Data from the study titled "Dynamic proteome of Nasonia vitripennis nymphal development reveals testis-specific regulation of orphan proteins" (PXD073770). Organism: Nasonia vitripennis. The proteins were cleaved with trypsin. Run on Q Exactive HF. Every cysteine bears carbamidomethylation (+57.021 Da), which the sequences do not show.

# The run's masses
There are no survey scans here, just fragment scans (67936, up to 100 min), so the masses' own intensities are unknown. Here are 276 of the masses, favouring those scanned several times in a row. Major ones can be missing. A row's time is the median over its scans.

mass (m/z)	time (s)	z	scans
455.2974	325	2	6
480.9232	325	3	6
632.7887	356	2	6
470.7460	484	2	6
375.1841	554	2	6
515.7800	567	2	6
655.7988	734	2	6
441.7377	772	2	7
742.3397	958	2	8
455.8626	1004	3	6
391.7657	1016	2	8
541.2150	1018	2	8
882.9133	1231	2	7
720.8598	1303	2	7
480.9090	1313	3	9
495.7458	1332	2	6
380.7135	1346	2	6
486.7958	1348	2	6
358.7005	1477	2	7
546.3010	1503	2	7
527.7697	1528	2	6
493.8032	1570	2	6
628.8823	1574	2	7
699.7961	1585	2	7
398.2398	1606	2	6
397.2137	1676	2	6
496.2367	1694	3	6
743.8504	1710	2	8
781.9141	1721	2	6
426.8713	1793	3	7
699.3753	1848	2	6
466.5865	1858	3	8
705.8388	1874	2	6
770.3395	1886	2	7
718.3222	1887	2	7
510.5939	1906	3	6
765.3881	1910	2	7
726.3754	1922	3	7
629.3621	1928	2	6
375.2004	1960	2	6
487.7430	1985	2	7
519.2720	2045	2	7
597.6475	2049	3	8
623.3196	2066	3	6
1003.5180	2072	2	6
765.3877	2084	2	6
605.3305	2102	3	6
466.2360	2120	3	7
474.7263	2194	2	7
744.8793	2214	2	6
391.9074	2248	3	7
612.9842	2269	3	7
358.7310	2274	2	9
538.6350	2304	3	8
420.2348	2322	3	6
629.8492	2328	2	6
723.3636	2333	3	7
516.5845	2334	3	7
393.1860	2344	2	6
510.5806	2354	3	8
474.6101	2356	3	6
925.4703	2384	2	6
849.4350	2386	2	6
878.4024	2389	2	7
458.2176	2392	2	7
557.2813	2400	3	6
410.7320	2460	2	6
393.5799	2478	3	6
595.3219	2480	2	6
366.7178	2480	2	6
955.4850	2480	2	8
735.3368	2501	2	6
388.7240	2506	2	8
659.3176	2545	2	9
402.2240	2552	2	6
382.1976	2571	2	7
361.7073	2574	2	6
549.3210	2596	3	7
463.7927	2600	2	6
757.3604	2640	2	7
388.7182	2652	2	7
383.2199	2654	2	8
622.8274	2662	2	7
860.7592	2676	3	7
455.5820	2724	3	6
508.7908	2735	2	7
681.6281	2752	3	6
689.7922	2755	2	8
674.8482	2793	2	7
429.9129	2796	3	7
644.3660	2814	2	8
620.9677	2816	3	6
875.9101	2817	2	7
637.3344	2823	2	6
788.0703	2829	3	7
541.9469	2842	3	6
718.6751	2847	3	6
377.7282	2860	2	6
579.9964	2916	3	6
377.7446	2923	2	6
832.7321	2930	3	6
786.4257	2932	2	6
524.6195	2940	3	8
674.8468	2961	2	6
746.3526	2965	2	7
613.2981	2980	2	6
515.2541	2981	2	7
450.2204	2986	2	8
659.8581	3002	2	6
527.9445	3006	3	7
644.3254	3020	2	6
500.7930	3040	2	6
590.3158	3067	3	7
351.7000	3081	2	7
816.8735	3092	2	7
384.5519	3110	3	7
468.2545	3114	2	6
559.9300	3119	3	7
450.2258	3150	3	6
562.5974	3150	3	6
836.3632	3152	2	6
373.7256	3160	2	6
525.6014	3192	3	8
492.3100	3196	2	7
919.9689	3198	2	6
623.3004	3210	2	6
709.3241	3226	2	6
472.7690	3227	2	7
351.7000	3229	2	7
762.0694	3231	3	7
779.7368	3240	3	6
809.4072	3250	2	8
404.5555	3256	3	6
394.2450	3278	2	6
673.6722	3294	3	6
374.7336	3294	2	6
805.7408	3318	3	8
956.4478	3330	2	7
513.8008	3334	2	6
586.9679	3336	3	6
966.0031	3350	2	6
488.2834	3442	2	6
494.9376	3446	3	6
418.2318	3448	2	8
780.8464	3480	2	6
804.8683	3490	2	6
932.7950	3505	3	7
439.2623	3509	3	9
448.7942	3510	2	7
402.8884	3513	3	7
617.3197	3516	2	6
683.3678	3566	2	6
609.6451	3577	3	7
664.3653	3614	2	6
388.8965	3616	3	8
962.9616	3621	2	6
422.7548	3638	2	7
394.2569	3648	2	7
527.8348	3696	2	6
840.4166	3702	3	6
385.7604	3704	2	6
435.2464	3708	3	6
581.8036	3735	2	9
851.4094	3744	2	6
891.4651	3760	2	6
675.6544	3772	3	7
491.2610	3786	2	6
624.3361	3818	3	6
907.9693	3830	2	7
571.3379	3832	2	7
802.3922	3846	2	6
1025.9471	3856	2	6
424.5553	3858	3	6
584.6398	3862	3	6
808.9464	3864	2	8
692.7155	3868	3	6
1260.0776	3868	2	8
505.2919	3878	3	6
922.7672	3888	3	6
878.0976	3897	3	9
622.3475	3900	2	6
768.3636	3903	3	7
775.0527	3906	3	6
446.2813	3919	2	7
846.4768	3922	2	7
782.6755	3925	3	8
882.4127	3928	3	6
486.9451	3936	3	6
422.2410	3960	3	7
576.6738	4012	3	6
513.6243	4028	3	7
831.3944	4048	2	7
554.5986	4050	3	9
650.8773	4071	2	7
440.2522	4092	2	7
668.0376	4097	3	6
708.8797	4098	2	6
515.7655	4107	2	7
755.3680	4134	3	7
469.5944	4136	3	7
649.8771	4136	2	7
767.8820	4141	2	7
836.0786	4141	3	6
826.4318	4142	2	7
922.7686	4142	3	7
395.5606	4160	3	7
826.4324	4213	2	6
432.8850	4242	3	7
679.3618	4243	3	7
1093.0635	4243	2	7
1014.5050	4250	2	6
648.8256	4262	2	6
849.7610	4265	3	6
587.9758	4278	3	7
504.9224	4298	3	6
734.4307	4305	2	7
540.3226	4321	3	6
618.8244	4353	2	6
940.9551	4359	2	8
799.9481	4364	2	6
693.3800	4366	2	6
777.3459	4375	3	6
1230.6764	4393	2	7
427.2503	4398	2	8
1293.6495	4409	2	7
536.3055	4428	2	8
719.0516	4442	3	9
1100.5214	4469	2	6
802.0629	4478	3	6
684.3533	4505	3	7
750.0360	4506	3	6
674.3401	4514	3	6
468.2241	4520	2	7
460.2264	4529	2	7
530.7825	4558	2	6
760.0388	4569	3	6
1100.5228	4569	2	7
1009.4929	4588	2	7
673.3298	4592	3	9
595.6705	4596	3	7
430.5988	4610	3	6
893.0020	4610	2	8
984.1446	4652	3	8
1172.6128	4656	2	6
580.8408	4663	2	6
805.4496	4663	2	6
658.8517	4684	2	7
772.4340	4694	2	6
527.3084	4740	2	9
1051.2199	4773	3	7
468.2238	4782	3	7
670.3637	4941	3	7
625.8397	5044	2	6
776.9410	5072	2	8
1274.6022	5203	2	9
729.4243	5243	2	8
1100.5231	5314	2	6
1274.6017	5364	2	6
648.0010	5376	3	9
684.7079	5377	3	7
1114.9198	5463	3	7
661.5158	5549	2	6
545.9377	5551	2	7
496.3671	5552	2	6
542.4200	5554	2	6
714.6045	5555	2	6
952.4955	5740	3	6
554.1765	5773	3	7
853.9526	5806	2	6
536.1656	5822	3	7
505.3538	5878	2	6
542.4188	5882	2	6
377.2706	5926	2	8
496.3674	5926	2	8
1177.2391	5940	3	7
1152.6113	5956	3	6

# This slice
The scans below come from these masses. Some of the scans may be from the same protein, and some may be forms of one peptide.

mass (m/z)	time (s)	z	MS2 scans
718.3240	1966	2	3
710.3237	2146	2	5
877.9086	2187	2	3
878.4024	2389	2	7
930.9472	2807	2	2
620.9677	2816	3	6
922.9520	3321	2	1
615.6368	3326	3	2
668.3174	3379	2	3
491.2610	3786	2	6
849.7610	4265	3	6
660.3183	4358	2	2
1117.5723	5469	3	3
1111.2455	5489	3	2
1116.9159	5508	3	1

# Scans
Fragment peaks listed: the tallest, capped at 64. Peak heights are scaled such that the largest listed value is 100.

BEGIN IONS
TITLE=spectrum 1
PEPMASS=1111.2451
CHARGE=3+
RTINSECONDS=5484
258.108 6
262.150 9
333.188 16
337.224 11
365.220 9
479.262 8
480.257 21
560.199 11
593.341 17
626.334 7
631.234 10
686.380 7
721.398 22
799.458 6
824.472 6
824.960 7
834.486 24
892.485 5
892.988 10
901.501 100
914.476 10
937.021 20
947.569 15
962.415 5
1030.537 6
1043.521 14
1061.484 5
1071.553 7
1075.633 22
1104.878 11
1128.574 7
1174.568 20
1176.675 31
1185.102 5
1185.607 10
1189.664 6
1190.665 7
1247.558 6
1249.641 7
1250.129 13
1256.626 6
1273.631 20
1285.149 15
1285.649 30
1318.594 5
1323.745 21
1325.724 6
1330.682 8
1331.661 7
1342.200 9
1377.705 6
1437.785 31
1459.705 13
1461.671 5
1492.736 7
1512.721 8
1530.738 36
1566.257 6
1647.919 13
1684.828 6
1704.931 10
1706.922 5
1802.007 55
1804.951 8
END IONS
Peptide: LVTDKELDEMVGEAPGPINFTQLLQLFASR (confidence 0.99)
Source protein: EF-hand domain-containing protein (100115182, K7IPE2)
Labelled peaks: internal GEA at 258.108, y2 at 262.150, y3 at 333.188, internal PGPI at 365.220, internal PGPIN at 479.262, y4 at 480.257, y5 at 593.341, internal PGPINF at 626.334, b6 at 686.380, y6 at 721.398, b7 at 799.458, y14++ at 824.472, y7 at 834.486, y16-H2O++ at 892.485, y16-NH3++ at 892.988, y16++ at 901.501, b8 at 914.476, y17++ at 937.021, y8 at 947.569, b9 at 1043.521, y9 at 1075.633, b10 at 1174.568, y10 at 1176.675, b23++ at 1249.641, b11-NH3 at 1256.626, b11 at 1273.631, y11 at 1323.745, b12 at 1330.682, y12 at 1437.785, b13 at 1459.705, b14-H2O at 1512.721, b14 at 1530.738, y14 at 1647.919, b16 at 1684.828, y15 at 1704.931, y16 at 1802.007

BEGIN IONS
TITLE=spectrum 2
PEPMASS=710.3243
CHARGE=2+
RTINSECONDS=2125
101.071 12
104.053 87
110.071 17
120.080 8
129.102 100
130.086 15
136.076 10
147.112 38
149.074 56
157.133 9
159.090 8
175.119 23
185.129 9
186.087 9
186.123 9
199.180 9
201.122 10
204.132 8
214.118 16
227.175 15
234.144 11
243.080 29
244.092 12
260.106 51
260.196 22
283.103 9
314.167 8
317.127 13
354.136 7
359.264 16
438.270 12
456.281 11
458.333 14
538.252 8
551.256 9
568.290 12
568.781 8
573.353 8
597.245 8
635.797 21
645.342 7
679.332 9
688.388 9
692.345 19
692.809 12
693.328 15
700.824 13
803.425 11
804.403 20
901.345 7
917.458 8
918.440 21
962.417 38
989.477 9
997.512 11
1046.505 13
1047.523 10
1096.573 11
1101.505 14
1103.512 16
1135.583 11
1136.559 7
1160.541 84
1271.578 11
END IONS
Peptide: MQGGGADDDDVVIK (confidence 0.99)
Source protein: EF-hand domain-containing protein (100115182, K7IPE2)
Labelled peaks: imm Q at 101.071, imm M at 104.053, y1-H2O at 129.102, y1-NH3 at 130.086, y1 at 147.112, internal QG at 186.087, b2-NH3 at 243.080, internal GAD at 244.092, b2 at 260.106, y2 at 260.196, b3 at 317.127, y3 at 359.264, y4 at 458.333, y13-H2O++ at 635.797, y6 at 688.388, y8 at 918.440, y9 at 989.477, y10 at 1046.505, y11 at 1103.512, y12 at 1160.541, y13-NH3 at 1271.578

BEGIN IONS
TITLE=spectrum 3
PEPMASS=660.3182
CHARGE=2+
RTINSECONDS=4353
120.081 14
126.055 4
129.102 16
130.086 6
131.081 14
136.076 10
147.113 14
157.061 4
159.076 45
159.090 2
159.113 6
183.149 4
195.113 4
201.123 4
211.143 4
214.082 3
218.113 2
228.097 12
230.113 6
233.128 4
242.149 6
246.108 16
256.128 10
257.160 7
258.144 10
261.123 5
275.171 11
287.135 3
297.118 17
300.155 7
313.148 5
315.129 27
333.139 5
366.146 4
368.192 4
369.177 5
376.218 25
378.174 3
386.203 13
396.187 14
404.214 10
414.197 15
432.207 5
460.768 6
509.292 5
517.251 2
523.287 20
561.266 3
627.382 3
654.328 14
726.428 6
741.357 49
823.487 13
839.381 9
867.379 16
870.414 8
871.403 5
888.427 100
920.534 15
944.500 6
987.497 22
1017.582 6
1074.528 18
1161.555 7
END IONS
Peptide: TGSSVFSMFTQK (confidence 0.99)
Source protein: EF-hand domain-containing protein (100115182, K7IPE2)
Labelled peaks: imm F at 120.081, y1-H2O at 129.102, y1-NH3 at 130.086, a2 at 131.081, y1 at 147.113, b2 at 159.076, a3 at 218.113, b3-H2O at 228.097, internal TQ at 230.113, b3 at 246.108, y2-H2O at 257.160, y2-NH3 at 258.144, y2 at 275.171, b4-H2O at 315.129, b4 at 333.139, internal FSM at 366.146, y3 at 376.218, a5 at 404.214, b5-H2O at 414.197, b5 at 432.207, y4 at 523.287, b6-H2O at 561.266, y5 at 654.328, y6 at 741.357, y7-H2O at 870.414, y7-NH3 at 871.403, y7 at 888.427, y8 at 987.497, y9 at 1074.528, y10 at 1161.555
Likely co-fragmented peptide: MFGRDPYPPPPPPPFLR, charge 3, m/z 661.01; its peaks: y6 at 726.428, b7 at 867.379, y8 at 920.534, y9 at 1017.582

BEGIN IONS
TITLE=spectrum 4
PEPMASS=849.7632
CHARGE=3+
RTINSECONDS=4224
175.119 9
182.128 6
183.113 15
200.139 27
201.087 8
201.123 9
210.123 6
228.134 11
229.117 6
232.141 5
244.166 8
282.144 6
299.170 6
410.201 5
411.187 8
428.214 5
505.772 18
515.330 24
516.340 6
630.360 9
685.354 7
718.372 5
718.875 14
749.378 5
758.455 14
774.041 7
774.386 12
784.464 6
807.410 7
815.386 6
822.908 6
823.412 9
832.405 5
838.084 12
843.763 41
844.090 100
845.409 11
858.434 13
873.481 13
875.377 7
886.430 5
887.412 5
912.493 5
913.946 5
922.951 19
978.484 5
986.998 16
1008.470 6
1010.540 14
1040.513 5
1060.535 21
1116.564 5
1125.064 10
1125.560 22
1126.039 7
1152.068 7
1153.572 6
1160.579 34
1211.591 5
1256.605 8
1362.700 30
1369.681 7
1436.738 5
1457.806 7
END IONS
Peptide: QVAEFKEAFQLMDHDKDGILGR (confidence 0.99)
Source protein: EF-hand domain-containing protein (100115182, K7IPE2)
Labelled peaks: y1 at 175.119, a2 at 200.139, internal AE at 201.087, b2-H2O at 210.123, b2 at 228.134, y2 at 232.141, b3-NH3 at 282.144, b3 at 299.170, b4-H2O at 410.201, b4-NH3 at 411.187, b4 at 428.214, y9++ at 505.772, y5 at 515.330, y6 at 630.360, y12++ at 685.354, y13++ at 749.378, y7 at 758.455, b7-NH3 at 815.386, y14++ at 822.908, y14++ isotope at 823.412, parent-H2O+++ at 843.763, parent-NH3+++ at 844.090, y15++ at 858.434, y8 at 873.481, b8-NH3 at 886.430, y16-H2O++ at 913.946, y16++ at 922.951, y17-NH3++ at 978.484, y17++ at 986.998, b17-NH3++ at 1008.470, y9 at 1010.540, y18++ at 1060.535, y19++ at 1125.064, y10 at 1125.560, y20-NH3++ at 1152.068, y20++ at 1160.579, y11 at 1256.605, y12 at 1369.681

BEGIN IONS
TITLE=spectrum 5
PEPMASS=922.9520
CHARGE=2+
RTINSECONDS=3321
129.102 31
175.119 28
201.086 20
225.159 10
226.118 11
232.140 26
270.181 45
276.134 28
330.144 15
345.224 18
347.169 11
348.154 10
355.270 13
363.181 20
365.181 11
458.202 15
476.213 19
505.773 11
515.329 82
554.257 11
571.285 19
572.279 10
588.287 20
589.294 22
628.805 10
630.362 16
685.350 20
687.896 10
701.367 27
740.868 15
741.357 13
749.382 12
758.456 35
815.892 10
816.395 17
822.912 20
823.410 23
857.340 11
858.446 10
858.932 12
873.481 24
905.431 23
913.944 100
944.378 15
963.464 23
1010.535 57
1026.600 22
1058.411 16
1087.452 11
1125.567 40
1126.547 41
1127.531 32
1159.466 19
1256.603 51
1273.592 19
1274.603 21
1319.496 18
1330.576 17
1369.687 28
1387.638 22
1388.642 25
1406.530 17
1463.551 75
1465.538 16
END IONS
Compared with scan 4, the neutral mass is about 702.38 Da lighter. The peaks in common include scan 4's y9, y9++, y10, y11, y12, y12++, y13++ and y14++.
Peptide: EAFQLMDHDKDGILGR (confidence 0.99)
Source protein: EF-hand domain-containing protein (100115182, K7IPE2)
Labelled peaks: y1 at 175.119, b2 at 201.086, y2 at 232.140, internal FQ at 276.134, b3-H2O at 330.144, y3 at 345.224, internal AFQ at 347.169, b3 at 348.154, b4-H2O at 458.202, b4 at 476.213, y9++ at 505.773, y5 at 515.329, b5-H2O at 571.285, b5-NH3 at 572.279, b5 at 589.294, y11++ at 628.805, y6 at 630.362, y12++ at 685.350, y13-NH3++ at 740.868, y13++ at 749.382, y7 at 758.456, y14++ at 822.912, y14++ isotope at 823.410, y8 at 873.481, parent-H2O++ at 913.944, y9 at 1010.535, b9 at 1087.452, y10 at 1125.567, y11 at 1256.603, b11 at 1330.576, y12 at 1369.687

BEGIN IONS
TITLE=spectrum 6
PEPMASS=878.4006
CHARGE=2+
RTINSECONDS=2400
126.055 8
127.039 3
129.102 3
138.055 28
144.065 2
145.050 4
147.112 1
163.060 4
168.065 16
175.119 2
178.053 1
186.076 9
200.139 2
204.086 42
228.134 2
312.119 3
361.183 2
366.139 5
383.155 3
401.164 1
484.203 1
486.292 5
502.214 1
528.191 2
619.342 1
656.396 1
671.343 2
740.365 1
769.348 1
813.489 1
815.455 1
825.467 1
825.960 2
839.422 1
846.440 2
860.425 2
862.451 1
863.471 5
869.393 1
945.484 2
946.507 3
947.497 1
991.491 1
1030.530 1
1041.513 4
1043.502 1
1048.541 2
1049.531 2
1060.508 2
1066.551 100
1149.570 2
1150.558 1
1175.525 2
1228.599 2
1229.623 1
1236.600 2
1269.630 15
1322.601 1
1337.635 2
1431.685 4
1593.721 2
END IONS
Peptide: AFNTFDN[Deamidated]GNGKIDGER (confidence 0.80) / AFNTFDNGN[Deamidated]GKIDGER (confidence 0.05)
Too few site-determining ions to place the modification firmly.
Source protein: EF-hand domain-containing protein (100115182, K7IPE2)
Labelled peaks (first sequence): y1 at 175.119, y3 at 361.183, y14++ at 769.348, parent-H2O++ at 869.393, y9 at 945.484, y10 at 1060.508, y11 at 1175.525, y12 at 1322.601

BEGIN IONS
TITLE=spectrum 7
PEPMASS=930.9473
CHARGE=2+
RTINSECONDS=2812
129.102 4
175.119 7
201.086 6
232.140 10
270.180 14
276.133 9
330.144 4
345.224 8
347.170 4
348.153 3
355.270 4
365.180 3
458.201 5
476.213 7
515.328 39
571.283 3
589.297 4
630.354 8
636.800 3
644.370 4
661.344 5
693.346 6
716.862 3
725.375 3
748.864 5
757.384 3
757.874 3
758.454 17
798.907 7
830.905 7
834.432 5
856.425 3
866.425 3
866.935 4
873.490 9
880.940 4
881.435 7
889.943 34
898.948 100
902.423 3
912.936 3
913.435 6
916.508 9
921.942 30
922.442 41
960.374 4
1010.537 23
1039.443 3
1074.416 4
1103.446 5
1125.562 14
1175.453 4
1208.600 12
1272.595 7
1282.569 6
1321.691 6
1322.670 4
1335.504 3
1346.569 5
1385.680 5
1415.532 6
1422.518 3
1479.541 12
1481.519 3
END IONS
Relative to scan 5, the neutral mass is about 15.99 Da heavier. The peaks in common include scan 5's y1, y2, y3, y5, y6, y7, y9 and y10. Shifted by that mass, divided by the ion's charge: scan 5's b9 to 1103.446, b11 to 1346.569, y11 to 1272.595, y11++ to 636.800, y12 to 1385.680.
Peptide: EAFQLM[Oxidation]DHDKDGILGR (confidence 0.99)
Source protein: EF-hand domain-containing protein (100115182, K7IPE2)
Labelled peaks: y1 at 175.119, b2 at 201.086, y2 at 232.140, internal FQ at 276.133, b3-H2O at 330.144, y3 at 345.224, internal AFQ at 347.170, b3 at 348.153, b4-H2O at 458.201, b4 at 476.213, y5 at 515.328, b5-H2O at 571.283, b5 at 589.297, y6 at 630.354, y11++ at 636.800, y12-CH4SO++ at 661.344, y12++ at 693.346, y13-NH3++ at 748.864, y7 at 758.454, y14-CH4SO++ at 798.907, y14++ at 830.905, y15-CH4SO++ at 834.432, y15++ at 866.425, parent-CH4SO++ at 898.948, parent-H2O++ at 921.942, parent-NH3++ at 922.442, y9 at 1010.537, b9-CH4SO at 1039.443, b9 at 1103.446, y10 at 1125.562, y11-CH4SO at 1208.600, y11 at 1272.595, b11-CH4SO at 1282.569, b11 at 1346.569, y12 at 1385.680

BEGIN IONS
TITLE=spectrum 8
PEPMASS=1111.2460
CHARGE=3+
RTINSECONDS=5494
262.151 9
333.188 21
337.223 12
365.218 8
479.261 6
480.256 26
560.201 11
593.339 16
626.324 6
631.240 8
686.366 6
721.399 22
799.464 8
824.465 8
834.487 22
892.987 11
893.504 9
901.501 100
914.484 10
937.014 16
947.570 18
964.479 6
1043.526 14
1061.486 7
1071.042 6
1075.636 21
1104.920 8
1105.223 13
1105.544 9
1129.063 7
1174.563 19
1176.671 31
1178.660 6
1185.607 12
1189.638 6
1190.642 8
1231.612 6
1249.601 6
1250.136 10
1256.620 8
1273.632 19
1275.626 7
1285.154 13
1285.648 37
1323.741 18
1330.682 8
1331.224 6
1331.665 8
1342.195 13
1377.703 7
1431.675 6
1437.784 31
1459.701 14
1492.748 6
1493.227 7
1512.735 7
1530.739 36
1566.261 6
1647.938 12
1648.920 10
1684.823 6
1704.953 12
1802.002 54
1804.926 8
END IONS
The same precursor as scan 1 and at about the same time. Shared peaks include that scan's y11, y12, y14, y14++, y15, y16, y16++ and y17++.
Peptide: LVTDKELDEMVGEAPGPINFTQLLQLFASR (confidence 0.99)
Source protein: EF-hand domain-containing protein (100115182, K7IPE2)
Labelled peaks: y2 at 262.151, y3 at 333.188, internal PGPI at 365.218, internal PGPIN at 479.261, y4 at 480.256, y5 at 593.339, b6 at 686.366, y6 at 721.399, b7 at 799.464, y14++ at 824.465, y7 at 834.487, y16-NH3++ at 892.987, y16++ at 901.501, b8 at 914.484, y17++ at 937.014, y8 at 947.570, b9 at 1043.526, y9 at 1075.636, b21++ at 1129.063, b10 at 1174.563, y10 at 1176.671, b11-NH3 at 1256.620, b11 at 1273.632, y11 at 1323.741, y12 at 1437.784, b13 at 1459.701, b14-H2O at 1512.735, b14 at 1530.739, y14 at 1647.938, b16 at 1684.823, y15 at 1704.953, y16 at 1802.002

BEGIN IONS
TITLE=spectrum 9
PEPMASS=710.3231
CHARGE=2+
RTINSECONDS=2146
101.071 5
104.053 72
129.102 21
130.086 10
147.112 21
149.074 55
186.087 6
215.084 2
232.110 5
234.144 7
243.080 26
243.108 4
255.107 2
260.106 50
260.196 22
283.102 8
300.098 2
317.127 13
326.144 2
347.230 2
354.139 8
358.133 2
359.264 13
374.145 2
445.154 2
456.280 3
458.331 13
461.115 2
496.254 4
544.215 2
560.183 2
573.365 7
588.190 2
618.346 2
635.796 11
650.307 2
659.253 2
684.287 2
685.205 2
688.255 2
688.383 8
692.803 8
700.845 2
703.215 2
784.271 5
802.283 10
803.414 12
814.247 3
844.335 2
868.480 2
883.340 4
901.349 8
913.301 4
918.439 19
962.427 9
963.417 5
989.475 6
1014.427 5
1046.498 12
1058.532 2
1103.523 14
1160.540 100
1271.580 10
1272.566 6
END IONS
Same precursor as scan 2 and at about the same time. Recurring here: scan 2's y3, y4, y6, y8, y9, y10, y11 and y12.
Peptide: MQGGGADDDDVVIK (confidence 0.99)
Source protein: EF-hand domain-containing protein (100115182, K7IPE2)
Labelled peaks: imm Q at 101.071, imm M at 104.053, y1-H2O at 129.102, y1-NH3 at 130.086, y1 at 147.112, internal QG at 186.087, a2 at 232.110, b2-NH3 at 243.080, internal QGG at 243.108, b2 at 260.106, y2 at 260.196, b3-NH3 at 300.098, b3 at 317.127, y3 at 359.264, b4 at 374.145, internal DDDV at 445.154, y4 at 458.331, internal DDDD at 461.115, y5 at 573.365, y13-H2O++ at 635.796, y6 at 688.383, y7 at 803.414, y8 at 918.439, y9 at 989.475, y10 at 1046.498, y11 at 1103.523, y12 at 1160.540, y13-NH3 at 1271.580

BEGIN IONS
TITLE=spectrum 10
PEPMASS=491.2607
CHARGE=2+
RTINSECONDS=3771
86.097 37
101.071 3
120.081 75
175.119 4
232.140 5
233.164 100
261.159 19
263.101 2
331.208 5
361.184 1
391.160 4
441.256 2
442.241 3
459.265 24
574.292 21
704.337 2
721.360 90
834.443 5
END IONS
Peptide: FIFDQVGR (confidence 0.99)
Source protein: EF-hand domain-containing protein (100115182, K7IPE2)
Labelled peaks: imm L/I at 86.097, imm Q at 101.071, imm F at 120.081, y1 at 175.119, y2 at 232.140, a2 at 233.164, b2 at 261.159, internal FD at 263.101, y3 at 331.208, y6++ at 361.184, internal FDQ at 391.160, y4-H2O at 441.256, y4-NH3 at 442.241, y4 at 459.265, y5 at 574.292, y6-NH3 at 704.337, y6 at 721.360, y7 at 834.443

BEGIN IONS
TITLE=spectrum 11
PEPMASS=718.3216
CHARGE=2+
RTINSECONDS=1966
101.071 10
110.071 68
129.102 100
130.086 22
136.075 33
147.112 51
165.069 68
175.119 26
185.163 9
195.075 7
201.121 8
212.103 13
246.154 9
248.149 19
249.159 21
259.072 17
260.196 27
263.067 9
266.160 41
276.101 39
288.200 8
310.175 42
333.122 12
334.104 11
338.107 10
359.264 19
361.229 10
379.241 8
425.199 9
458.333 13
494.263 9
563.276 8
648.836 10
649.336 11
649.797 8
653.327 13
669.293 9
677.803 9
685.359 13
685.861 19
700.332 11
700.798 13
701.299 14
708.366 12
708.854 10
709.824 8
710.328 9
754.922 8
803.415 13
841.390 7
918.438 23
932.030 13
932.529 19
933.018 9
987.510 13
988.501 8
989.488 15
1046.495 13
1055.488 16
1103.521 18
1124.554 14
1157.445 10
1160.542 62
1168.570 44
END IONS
Compared with scan 2, this peptide measures about 15.99 Da heavier. Shared peaks include that scan's y1, y2, y3, y4, y8, y10, y11 and y12. Moved by the same mass: scan 2's b2 to 276.101, b3 to 333.122.
Peptide: M[Oxidation]QGGGADDDDVVIK (confidence 0.99)
Source protein: EF-hand domain-containing protein (100115182, K7IPE2)
Labelled peaks: imm Q at 101.071, y1-H2O at 129.102, y1-NH3 at 130.086, y1 at 147.112, b2-CH4SO at 212.103, b2-NH3 at 259.072, y2 at 260.196, b2 at 276.101, b3 at 333.122, y3 at 359.264, y4 at 458.333, y7 at 803.415, y8 at 918.438, y10 at 1046.495, y11 at 1103.521, y12 at 1160.542
Likely co-fragmented peptide: HKLDVTSVEDYK, charge 2, m/z 717.37; its peaks: b2 at 266.160, y2 at 310.175, y3 at 425.199, y7 at 841.390, y9 at 1055.488, b10 at 1124.554, y10 at 1168.570

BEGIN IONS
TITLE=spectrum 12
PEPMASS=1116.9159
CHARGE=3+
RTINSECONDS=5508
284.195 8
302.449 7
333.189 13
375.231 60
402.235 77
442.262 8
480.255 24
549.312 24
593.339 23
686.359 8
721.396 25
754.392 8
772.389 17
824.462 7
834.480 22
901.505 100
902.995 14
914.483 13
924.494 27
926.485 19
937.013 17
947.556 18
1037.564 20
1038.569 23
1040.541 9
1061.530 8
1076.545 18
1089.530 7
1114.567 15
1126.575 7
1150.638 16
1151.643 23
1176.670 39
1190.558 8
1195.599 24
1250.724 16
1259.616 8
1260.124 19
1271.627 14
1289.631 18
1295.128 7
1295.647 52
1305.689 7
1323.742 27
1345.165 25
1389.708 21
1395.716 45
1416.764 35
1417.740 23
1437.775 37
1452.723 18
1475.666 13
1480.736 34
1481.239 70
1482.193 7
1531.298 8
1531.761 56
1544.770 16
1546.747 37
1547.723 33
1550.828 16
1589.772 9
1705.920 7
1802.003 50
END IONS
Peptide: LVTDKELDEM[Oxidation]VGEAPGPINFTQLLQLFASR picked at isotope +1 (confidence 0.99)
Source protein: EF-hand domain-containing protein (100115182, K7IPE2)
Labelled peaks: y3 at 333.189, y4 at 480.255, y5 at 593.339, b6 at 686.359, y6 at 721.396, y14++ at 824.462, y7 at 834.480, y16++ at 901.505, b8 at 914.483, y17++ at 937.013, y8 at 947.556, y10 at 1176.670, b10 at 1190.558, b11-H2O at 1271.627, b11 at 1289.631, y11 at 1323.742, y12 at 1437.775, b13 at 1475.666, b14 at 1546.747, y16 at 1802.003

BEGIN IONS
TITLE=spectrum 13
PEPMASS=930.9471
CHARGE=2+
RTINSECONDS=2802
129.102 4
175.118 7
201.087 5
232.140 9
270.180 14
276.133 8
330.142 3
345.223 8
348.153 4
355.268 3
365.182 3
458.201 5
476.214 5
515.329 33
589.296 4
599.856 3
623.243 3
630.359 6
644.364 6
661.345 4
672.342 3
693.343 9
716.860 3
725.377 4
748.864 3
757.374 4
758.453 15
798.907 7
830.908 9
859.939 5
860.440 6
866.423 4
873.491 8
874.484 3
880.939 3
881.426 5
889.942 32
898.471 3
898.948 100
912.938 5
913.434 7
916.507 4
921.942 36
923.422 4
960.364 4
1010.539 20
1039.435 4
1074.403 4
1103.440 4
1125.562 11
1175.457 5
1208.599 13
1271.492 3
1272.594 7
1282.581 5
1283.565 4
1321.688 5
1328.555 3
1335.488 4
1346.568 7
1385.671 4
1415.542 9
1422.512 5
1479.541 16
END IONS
Same precursor as scan 7 and at about the same time. The peaks in common include that scan's y7, y9, y10, y11, y12, y12++, y14++ and y15++.
Peptide: EAFQLM[Oxidation]DHDKDGILGR (confidence 0.99)
Source protein: EF-hand domain-containing protein (100115182, K7IPE2)
Labelled peaks: y1 at 175.118, b2 at 201.087, y2 at 232.140, internal FQ at 276.133, b3-H2O at 330.142, y3 at 345.223, b3 at 348.153, b4-H2O at 458.201, b4 at 476.214, y5 at 515.329, b5 at 589.296, y6 at 630.359, y12-CH4SO++ at 661.345, y12++ at 693.343, y13-CH4SO++ at 725.377, y13-NH3++ at 748.864, y13++ at 757.374, y7 at 758.453, y14-CH4SO++ at 798.907, y14++ at 830.908, y15++ at 866.423, parent-CH4SO++ at 898.948, parent-H2O++ at 921.942, y9 at 1010.539, b9 at 1103.440, y10 at 1125.562, y11-CH4SO at 1208.599, y11 at 1272.594, y12-CH4SO at 1321.688, b11-H2O at 1328.555, b11 at 1346.568, y12 at 1385.671

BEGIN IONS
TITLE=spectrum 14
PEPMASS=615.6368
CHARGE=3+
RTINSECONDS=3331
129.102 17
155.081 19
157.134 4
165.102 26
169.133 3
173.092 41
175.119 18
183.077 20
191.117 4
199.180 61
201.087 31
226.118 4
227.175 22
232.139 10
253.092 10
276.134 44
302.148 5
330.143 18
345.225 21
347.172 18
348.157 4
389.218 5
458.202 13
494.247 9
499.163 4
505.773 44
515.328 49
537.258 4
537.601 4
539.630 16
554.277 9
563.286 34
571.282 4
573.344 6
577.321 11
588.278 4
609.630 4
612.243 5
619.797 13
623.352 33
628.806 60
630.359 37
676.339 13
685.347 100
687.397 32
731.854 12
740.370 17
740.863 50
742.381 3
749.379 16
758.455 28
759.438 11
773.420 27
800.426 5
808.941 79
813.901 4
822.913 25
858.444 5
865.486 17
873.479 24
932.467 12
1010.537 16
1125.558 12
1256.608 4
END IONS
The same neutral mass as scan 5, at another charge and at about the same time. The peaks in common include that scan's y9, y9++, y10, y11, y11++, y12++, y13++ and y14++.
Peptide: EAFQLMDHDKDGILGR (confidence 0.99)
Source protein: EF-hand domain-containing protein (100115182, K7IPE2)
Labelled peaks: a2 at 173.092, y1 at 175.119, b2-H2O at 183.077, internal IL-CO at 199.180, b2 at 201.087, internal IL at 227.175, y2 at 232.139, internal DH at 253.092, internal FQ at 276.134, b3-H2O at 330.143, y3 at 345.225, internal AFQ at 347.172, b3 at 348.157, internal FQL at 389.218, b4-H2O at 458.202, internal MDHD at 499.163, y9++ at 505.773, y5 at 515.328, y10-H2O++ at 554.277, y10++ at 563.286, b5-H2O at 571.282, parent-H2O+++ at 609.630, y11-H2O++ at 619.797, y11++ at 628.806, y6 at 630.359, y12-H2O++ at 676.339, y12++ at 685.347, y13-H2O++ at 740.370, y13-NH3++ at 740.863, y13++ at 749.379, y7 at 758.455, y14-H2O++ at 813.901, y14++ at 822.913, y8 at 873.479, y9 at 1010.537, y10 at 1125.558, y11 at 1256.608

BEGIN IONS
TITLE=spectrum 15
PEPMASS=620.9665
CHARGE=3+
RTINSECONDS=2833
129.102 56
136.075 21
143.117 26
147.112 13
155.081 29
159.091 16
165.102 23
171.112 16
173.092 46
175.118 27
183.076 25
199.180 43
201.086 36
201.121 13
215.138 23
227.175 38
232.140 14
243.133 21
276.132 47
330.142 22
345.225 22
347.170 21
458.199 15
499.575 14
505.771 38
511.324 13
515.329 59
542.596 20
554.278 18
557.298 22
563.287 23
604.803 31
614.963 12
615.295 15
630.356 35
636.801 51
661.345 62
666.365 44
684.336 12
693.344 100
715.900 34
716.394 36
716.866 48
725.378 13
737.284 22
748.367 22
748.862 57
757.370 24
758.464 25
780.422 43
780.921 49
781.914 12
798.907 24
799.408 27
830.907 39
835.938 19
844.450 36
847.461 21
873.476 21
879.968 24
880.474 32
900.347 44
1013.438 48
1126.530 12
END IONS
Same neutral mass as scan 13, in a different charge state. Recurring here: scan 13's y1, y2, y3, y5, y6, y12++, y13++ and y14++.
Peptide: EAFQLM[Oxidation]DHDKDGILGR (confidence 0.99)
Source protein: EF-hand domain-containing protein (100115182, K7IPE2)
Labelled peaks: a2 at 173.092, y1 at 175.118, b2-H2O at 183.076, b2 at 201.086, y2 at 232.140, b3-H2O at 330.142, y3 at 345.225, internal AFQ at 347.170, b4-H2O at 458.199, y9++ at 505.771, y5 at 515.329, y10-H2O++ at 554.278, y10++ at 563.287, y11-CH4SO++ at 604.803, parent-H2O+++ at 614.963, parent-NH3+++ at 615.295, y6 at 630.356, y11++ at 636.801, y12-CH4SO++ at 661.345, y12-H2O++ at 684.336, y12++ at 693.344, y13-CH4SO++ at 725.378, y13-H2O++ at 748.367, y13-NH3++ at 748.862, y13++ at 757.370, y14-CH4SO++ at 798.907, y14-CH4SO++ isotope at 799.408, y14++ at 830.907, y8 at 873.476

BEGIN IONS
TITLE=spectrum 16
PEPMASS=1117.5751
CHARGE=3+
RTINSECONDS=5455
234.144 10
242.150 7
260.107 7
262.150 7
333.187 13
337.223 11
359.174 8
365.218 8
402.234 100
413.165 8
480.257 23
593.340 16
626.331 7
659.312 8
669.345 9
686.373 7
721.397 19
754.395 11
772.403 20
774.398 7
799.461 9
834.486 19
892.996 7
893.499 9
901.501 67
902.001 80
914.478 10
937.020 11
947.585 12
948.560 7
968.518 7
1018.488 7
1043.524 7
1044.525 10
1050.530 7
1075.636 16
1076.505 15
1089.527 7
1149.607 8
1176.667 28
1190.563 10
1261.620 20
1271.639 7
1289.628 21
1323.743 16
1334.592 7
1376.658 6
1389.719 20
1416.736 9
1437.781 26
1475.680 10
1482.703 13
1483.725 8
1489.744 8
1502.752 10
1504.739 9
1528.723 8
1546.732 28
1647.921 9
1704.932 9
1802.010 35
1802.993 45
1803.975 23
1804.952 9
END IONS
Peptide: LVTDKELDEM[Oxidation]VGEAPGPINFTQLLQLFASR picked at isotope +3 (confidence 0.99)
Source protein: EF-hand domain-containing protein (100115182, K7IPE2)
Labelled peaks: internal QL at 242.150, y2 at 262.150, y3 at 333.187, internal PGPI at 365.218, y4 at 480.257, y5 at 593.340, internal PGPINF at 626.331, b6-NH3 at 669.345, b6 at 686.373, y6 at 721.397, b7 at 799.461, y7 at 834.486, y16-NH3++ at 892.996, y16-NH3++ isotope at 893.499, y16++ at 901.501, y16++ isotope at 902.001, b8 at 914.478, y17++ at 937.020, b9 at 1043.524, b9 isotope at 1044.525, y9 at 1075.636, y10 at 1176.667, b10 at 1190.563, b11 at 1289.628, y11 at 1323.743, y12 at 1437.781, b13 at 1475.680, b14-H2O at 1528.723, b14 at 1546.732, y14 at 1647.921, y15 at 1704.932, y16 at 1802.010

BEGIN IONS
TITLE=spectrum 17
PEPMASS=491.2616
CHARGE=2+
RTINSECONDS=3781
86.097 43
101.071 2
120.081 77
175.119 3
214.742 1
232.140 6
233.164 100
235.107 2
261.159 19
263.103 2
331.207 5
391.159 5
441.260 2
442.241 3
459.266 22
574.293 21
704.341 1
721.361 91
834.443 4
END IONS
Same precursor as scan 10 and at about the same time. The peaks in common include scan 10's b2, y1, y2, y3, y4, y5, y6 and y7.
Peptide: FIFDQVGR (confidence 0.99)
Source protein: EF-hand domain-containing protein (100115182, K7IPE2)
Labelled peaks: imm L/I at 86.097, imm Q at 101.071, imm F at 120.081, y1 at 175.119, y2 at 232.140, a2 at 233.164, internal FD-CO at 235.107, b2 at 261.159, internal FD at 263.103, y3 at 331.207, internal FDQ at 391.159, y4-NH3 at 442.241, y4 at 459.266, y5 at 574.293, y6-NH3 at 704.341, y6 at 721.361, y7 at 834.443

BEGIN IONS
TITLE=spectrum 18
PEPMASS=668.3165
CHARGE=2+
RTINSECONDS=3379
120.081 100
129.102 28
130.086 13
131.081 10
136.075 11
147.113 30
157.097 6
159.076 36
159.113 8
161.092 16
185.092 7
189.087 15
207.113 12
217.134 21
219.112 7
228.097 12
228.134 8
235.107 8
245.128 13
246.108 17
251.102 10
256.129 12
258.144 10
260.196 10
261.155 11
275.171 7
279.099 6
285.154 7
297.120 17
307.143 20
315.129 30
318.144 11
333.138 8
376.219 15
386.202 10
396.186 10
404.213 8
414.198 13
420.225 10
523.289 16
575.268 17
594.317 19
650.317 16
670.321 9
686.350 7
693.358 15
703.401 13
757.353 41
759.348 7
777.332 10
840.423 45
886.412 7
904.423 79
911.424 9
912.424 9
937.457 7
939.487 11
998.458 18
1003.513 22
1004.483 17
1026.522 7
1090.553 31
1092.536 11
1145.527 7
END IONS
Compared with scan 3, the neutral mass is about 16.00 Da heavier. Recurring here: that scan's b2, b3, b4, y1, y2, y3 and y4. Moved by the same mass: that scan's y5 to 670.321, y6 to 757.353, y7 to 904.423.
Peptide: TGSSVFSM[Oxidation]FTQK (confidence 0.99)
Source protein: EF-hand domain-containing protein (100115182, K7IPE2)
Labelled peaks: imm F at 120.081, y1-H2O at 129.102, y1-NH3 at 130.086, a2 at 131.081, y1 at 147.113, b2 at 159.076, internal FS-CO at 207.113, b3-H2O at 228.097, internal FS at 235.107, b3 at 246.108, y2-NH3 at 258.144, y2 at 275.171, b4-H2O at 315.129, b4 at 333.138, y3 at 376.219, b5-H2O at 414.198, y4 at 523.289, y5 at 670.321, y6-CH4SO at 693.358, y6 at 757.353, y7-CH4SO at 840.423, y7-H2O at 886.412, y7 at 904.423, y8-CH4SO at 939.487, y9-CH4SO at 1026.522

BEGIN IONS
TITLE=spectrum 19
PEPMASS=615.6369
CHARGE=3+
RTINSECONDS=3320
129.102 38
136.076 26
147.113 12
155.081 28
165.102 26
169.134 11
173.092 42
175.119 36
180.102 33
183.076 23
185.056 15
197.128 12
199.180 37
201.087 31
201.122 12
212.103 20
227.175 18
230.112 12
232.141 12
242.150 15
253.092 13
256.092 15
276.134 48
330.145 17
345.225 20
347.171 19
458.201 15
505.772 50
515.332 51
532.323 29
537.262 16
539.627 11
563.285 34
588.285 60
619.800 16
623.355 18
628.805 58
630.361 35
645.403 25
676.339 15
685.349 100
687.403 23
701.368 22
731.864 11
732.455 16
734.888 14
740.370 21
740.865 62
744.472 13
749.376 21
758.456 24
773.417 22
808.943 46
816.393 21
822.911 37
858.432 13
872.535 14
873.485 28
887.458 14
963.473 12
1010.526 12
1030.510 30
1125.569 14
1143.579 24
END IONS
The same precursor as scan 14 and at about the same time. The peaks in common include that scan's y9, y9++, y10, y10++, y11++, y12++, y13++ and y14++.
Peptide: EAFQLMDHDKDGILGR (confidence 0.99)
Source protein: EF-hand domain-containing protein (100115182, K7IPE2)
Labelled peaks: a2 at 173.092, y1 at 175.119, b2-H2O at 183.076, internal IL-CO at 199.180, b2 at 201.087, internal IL at 227.175, y2 at 232.141, internal QL at 242.150, internal DH at 253.092, internal FQ at 276.134, b3-H2O at 330.145, y3 at 345.225, internal AFQ at 347.171, b4-H2O at 458.201, y9++ at 505.772, y5 at 515.332, y10++ at 563.285, y11-H2O++ at 619.800, y11++ at 628.805, y6 at 630.361, y12-H2O++ at 676.339, y12++ at 685.349, y13-H2O++ at 740.370, y13-NH3++ at 740.865, y13++ at 749.376, y7 at 758.456, y14++ at 822.911, y15++ at 858.432, y8 at 873.485, y9 at 1010.526, y10 at 1125.569

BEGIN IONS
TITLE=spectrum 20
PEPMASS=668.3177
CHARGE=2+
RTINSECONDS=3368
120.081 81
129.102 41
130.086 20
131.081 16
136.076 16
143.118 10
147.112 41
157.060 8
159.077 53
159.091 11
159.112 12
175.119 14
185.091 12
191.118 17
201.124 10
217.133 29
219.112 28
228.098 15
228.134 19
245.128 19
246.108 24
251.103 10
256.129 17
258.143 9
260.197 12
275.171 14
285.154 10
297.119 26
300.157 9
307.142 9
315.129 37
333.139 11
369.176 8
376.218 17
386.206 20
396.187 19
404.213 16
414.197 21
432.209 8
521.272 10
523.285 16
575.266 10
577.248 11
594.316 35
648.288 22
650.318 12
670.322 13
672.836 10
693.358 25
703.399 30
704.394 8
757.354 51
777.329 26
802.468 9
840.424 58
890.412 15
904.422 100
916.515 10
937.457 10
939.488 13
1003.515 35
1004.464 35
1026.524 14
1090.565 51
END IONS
Same precursor as scan 18 and at about the same time. The peaks in common include scan 18's b4, y1, y2, y3, y4, y5, y6 and y7.
Peptide: TGSSVFSM[Oxidation]FTQK (confidence 0.99)
Source protein: EF-hand domain-containing protein (100115182, K7IPE2)
Labelled peaks: imm F at 120.081, y1-H2O at 129.102, y1-NH3 at 130.086, a2 at 131.081, y1 at 147.112, b2 at 159.077, b3-H2O at 228.098, b3 at 246.108, y2-NH3 at 258.143, y2 at 275.171, b4-H2O at 315.129, b4 at 333.139, y3 at 376.218, a5 at 404.213, b5-H2O at 414.197, b5 at 432.209, y4 at 523.285, y5 at 670.322, y6-CH4SO at 693.358, y6 at 757.354, y7-CH4SO at 840.424, y7 at 904.422, y8-CH4SO at 939.488, y9-CH4SO at 1026.524

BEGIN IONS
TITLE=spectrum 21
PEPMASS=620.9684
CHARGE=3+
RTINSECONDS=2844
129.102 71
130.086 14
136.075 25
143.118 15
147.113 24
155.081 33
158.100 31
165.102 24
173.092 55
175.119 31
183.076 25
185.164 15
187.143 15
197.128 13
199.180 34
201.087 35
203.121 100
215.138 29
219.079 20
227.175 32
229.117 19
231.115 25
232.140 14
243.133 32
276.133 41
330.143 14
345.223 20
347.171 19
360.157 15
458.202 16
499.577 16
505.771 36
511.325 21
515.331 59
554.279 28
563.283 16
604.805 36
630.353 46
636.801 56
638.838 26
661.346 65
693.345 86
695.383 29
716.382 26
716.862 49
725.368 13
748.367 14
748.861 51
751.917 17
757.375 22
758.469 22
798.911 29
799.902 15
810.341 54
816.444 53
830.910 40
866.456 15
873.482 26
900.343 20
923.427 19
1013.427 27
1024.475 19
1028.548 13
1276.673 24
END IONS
The same neutral mass as scan 7, in a different charge state. The peaks in common include scan 7's y1, y2, y3, y5, y6, y11++, y12++ and y14++.
Peptide: EAFQLM[Oxidation]DHDKDGILGR (confidence 0.99)
Source protein: EF-hand domain-containing protein (100115182, K7IPE2)
Labelled peaks: a2 at 173.092, y1 at 175.119, b2-H2O at 183.076, b2 at 201.087, y2 at 232.140, b3-H2O at 330.143, y3 at 345.223, internal AFQ at 347.171, b4-H2O at 458.202, y9++ at 505.771, y5 at 515.331, y10-H2O++ at 554.279, y10++ at 563.283, y11-CH4SO++ at 604.805, y6 at 630.353, y11++ at 636.801, y12-CH4SO++ at 661.346, y12++ at 693.345, y13-H2O++ at 748.367, y13-NH3++ at 748.861, y13++ at 757.375, y14-CH4SO++ at 798.911, y14++ at 830.910, y8 at 873.482

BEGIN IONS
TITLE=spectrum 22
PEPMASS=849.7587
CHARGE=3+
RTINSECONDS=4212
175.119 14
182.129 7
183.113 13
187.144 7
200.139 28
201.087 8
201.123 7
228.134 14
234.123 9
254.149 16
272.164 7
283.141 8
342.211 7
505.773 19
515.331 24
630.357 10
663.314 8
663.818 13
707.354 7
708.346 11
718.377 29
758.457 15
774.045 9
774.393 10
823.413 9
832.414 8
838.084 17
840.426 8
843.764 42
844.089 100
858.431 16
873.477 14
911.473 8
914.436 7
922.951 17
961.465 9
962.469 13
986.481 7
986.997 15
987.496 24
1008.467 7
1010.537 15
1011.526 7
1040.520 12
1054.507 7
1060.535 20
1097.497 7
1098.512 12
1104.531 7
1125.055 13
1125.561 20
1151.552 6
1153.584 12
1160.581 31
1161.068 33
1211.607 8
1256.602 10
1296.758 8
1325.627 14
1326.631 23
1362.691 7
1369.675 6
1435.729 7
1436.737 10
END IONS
The same precursor as scan 4 and at about the same time. Recurring here: that scan's y11, y12, y15++, y16++, y17++, y18++, y19++ and y20++.
Peptide: QVAEFKEAFQLMDHDKDGILGR (confidence 0.98)
Source protein: EF-hand domain-containing protein (100115182, K7IPE2)
Labelled peaks: y1 at 175.119, a2 at 200.139, internal AE at 201.087, b2 at 228.134, y9++ at 505.773, y5 at 515.331, y6 at 630.357, y7 at 758.457, y20+++ at 774.045, b7 at 832.414, parent-H2O+++ at 843.764, parent-NH3+++ at 844.089, y15++ at 858.431, y8 at 873.477, y16-NH3++ at 914.436, y16++ at 922.951, y17++ at 986.997, y17++ isotope at 987.496, b17-NH3++ at 1008.467, y9 at 1010.537, y18++ at 1060.535, y19++ at 1125.055, y10 at 1125.561, y20++ at 1160.581, y11 at 1256.602, y12 at 1369.675

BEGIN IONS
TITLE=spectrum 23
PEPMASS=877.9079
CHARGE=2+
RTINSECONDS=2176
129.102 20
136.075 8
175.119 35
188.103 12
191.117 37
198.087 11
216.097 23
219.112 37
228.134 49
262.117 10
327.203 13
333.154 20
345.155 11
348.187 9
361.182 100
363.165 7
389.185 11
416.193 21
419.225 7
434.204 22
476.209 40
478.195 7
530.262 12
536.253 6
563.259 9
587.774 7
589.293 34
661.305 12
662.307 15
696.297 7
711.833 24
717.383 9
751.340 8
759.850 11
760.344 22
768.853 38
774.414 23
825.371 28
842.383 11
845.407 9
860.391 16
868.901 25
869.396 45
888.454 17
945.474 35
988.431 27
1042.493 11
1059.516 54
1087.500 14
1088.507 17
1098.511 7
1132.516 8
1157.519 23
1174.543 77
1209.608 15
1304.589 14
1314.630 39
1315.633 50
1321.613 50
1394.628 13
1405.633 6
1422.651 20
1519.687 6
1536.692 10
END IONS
Peptide: AFNTFDNGNGKIDGER (confidence 0.99)
Source protein: EF-hand domain-containing protein (100115182, K7IPE2)
Labelled peaks: y1 at 175.119, internal NT-CO at 188.103, a2 at 191.117, internal NT-H2O at 198.087, internal NT at 216.097, b2 at 219.112, internal FN at 262.117, b3 at 333.154, internal FNT-H2O at 345.155, y3 at 361.182, internal FNT at 363.165, b4-H2O at 416.193, b4 at 434.204, y4 at 476.209, internal NTFD at 478.195, y10++ at 530.262, b5-H2O at 563.259, y11++ at 587.774, y5 at 589.293, y12++ at 661.305, b6 at 696.297, y13++ at 711.833, y6 at 717.383, y14-H2O++ at 759.850, y14-NH3++ at 760.344, y14++ at 768.853, y7 at 774.414, y15++ at 842.383, parent-H2O++ at 868.901, parent-NH3++ at 869.396, y8 at 888.454, y9 at 945.474, y10-NH3 at 1042.493, y10 at 1059.516, y11-NH3 at 1157.519, y11 at 1174.543, y12-NH3 at 1304.589, y12 at 1321.613, b13 at 1394.628, y13-NH3 at 1405.633, y13 at 1422.651, y14-NH3 at 1519.687, y14 at 1536.692

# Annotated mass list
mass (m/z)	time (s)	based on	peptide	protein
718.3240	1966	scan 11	M[Oxidation]QGGGADDDDVVIK	EF-hand domain-containing protein (K7IPE2)
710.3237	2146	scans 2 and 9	MQGGGADDDDVVIK	EF-hand domain-containing protein (K7IPE2)
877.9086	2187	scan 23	AFNTFDNGNGKIDGER	EF-hand domain-containing protein (K7IPE2)
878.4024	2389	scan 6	AFNTFDN[Deamidated]GNGKIDGER (site uncertain)	EF-hand domain-containing protein (K7IPE2)
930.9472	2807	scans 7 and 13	EAFQLM[Oxidation]DHDKDGILGR	EF-hand domain-containing protein (K7IPE2)
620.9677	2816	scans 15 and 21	EAFQLM[Oxidation]DHDKDGILGR	EF-hand domain-containing protein (K7IPE2)
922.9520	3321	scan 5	EAFQLMDHDKDGILGR	EF-hand domain-containing protein (K7IPE2)
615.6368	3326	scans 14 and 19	EAFQLMDHDKDGILGR	EF-hand domain-containing protein (K7IPE2)
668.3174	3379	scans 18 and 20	TGSSVFSM[Oxidation]FTQK	EF-hand domain-containing protein (K7IPE2)
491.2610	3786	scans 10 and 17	FIFDQVGR	EF-hand domain-containing protein (K7IPE2)
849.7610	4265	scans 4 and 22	QVAEFKEAFQLMDHDKDGILGR	EF-hand domain-containing protein (K7IPE2)
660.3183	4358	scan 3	TGSSVFSMFTQK	EF-hand domain-containing protein (K7IPE2)
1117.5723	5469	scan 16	LVTDKELDEM[Oxidation]VGEAPGPINFTQLLQLFASR picked at isotope +3	EF-hand domain-containing protein (K7IPE2)
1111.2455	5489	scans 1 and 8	LVTDKELDEMVGEAPGPINFTQLLQLFASR	EF-hand domain-containing protein (K7IPE2)
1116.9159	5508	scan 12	LVTDKELDEM[Oxidation]VGEAPGPINFTQLLQLFASR picked at isotope +1	EF-hand domain-containing protein (K7IPE2)

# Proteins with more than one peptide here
- Scans 1, 2, 3, 4, 5, 6, 7, 8, 9, 10, 11, 12, 13, 14, 15, 16, 17, 18, 19, 20, 21, 22 and 23: 7 peptides of EF-hand domain-containing protein (100115182, K7IPE2). These scans cover residues 62-95 and 100-167 of its 217 residues.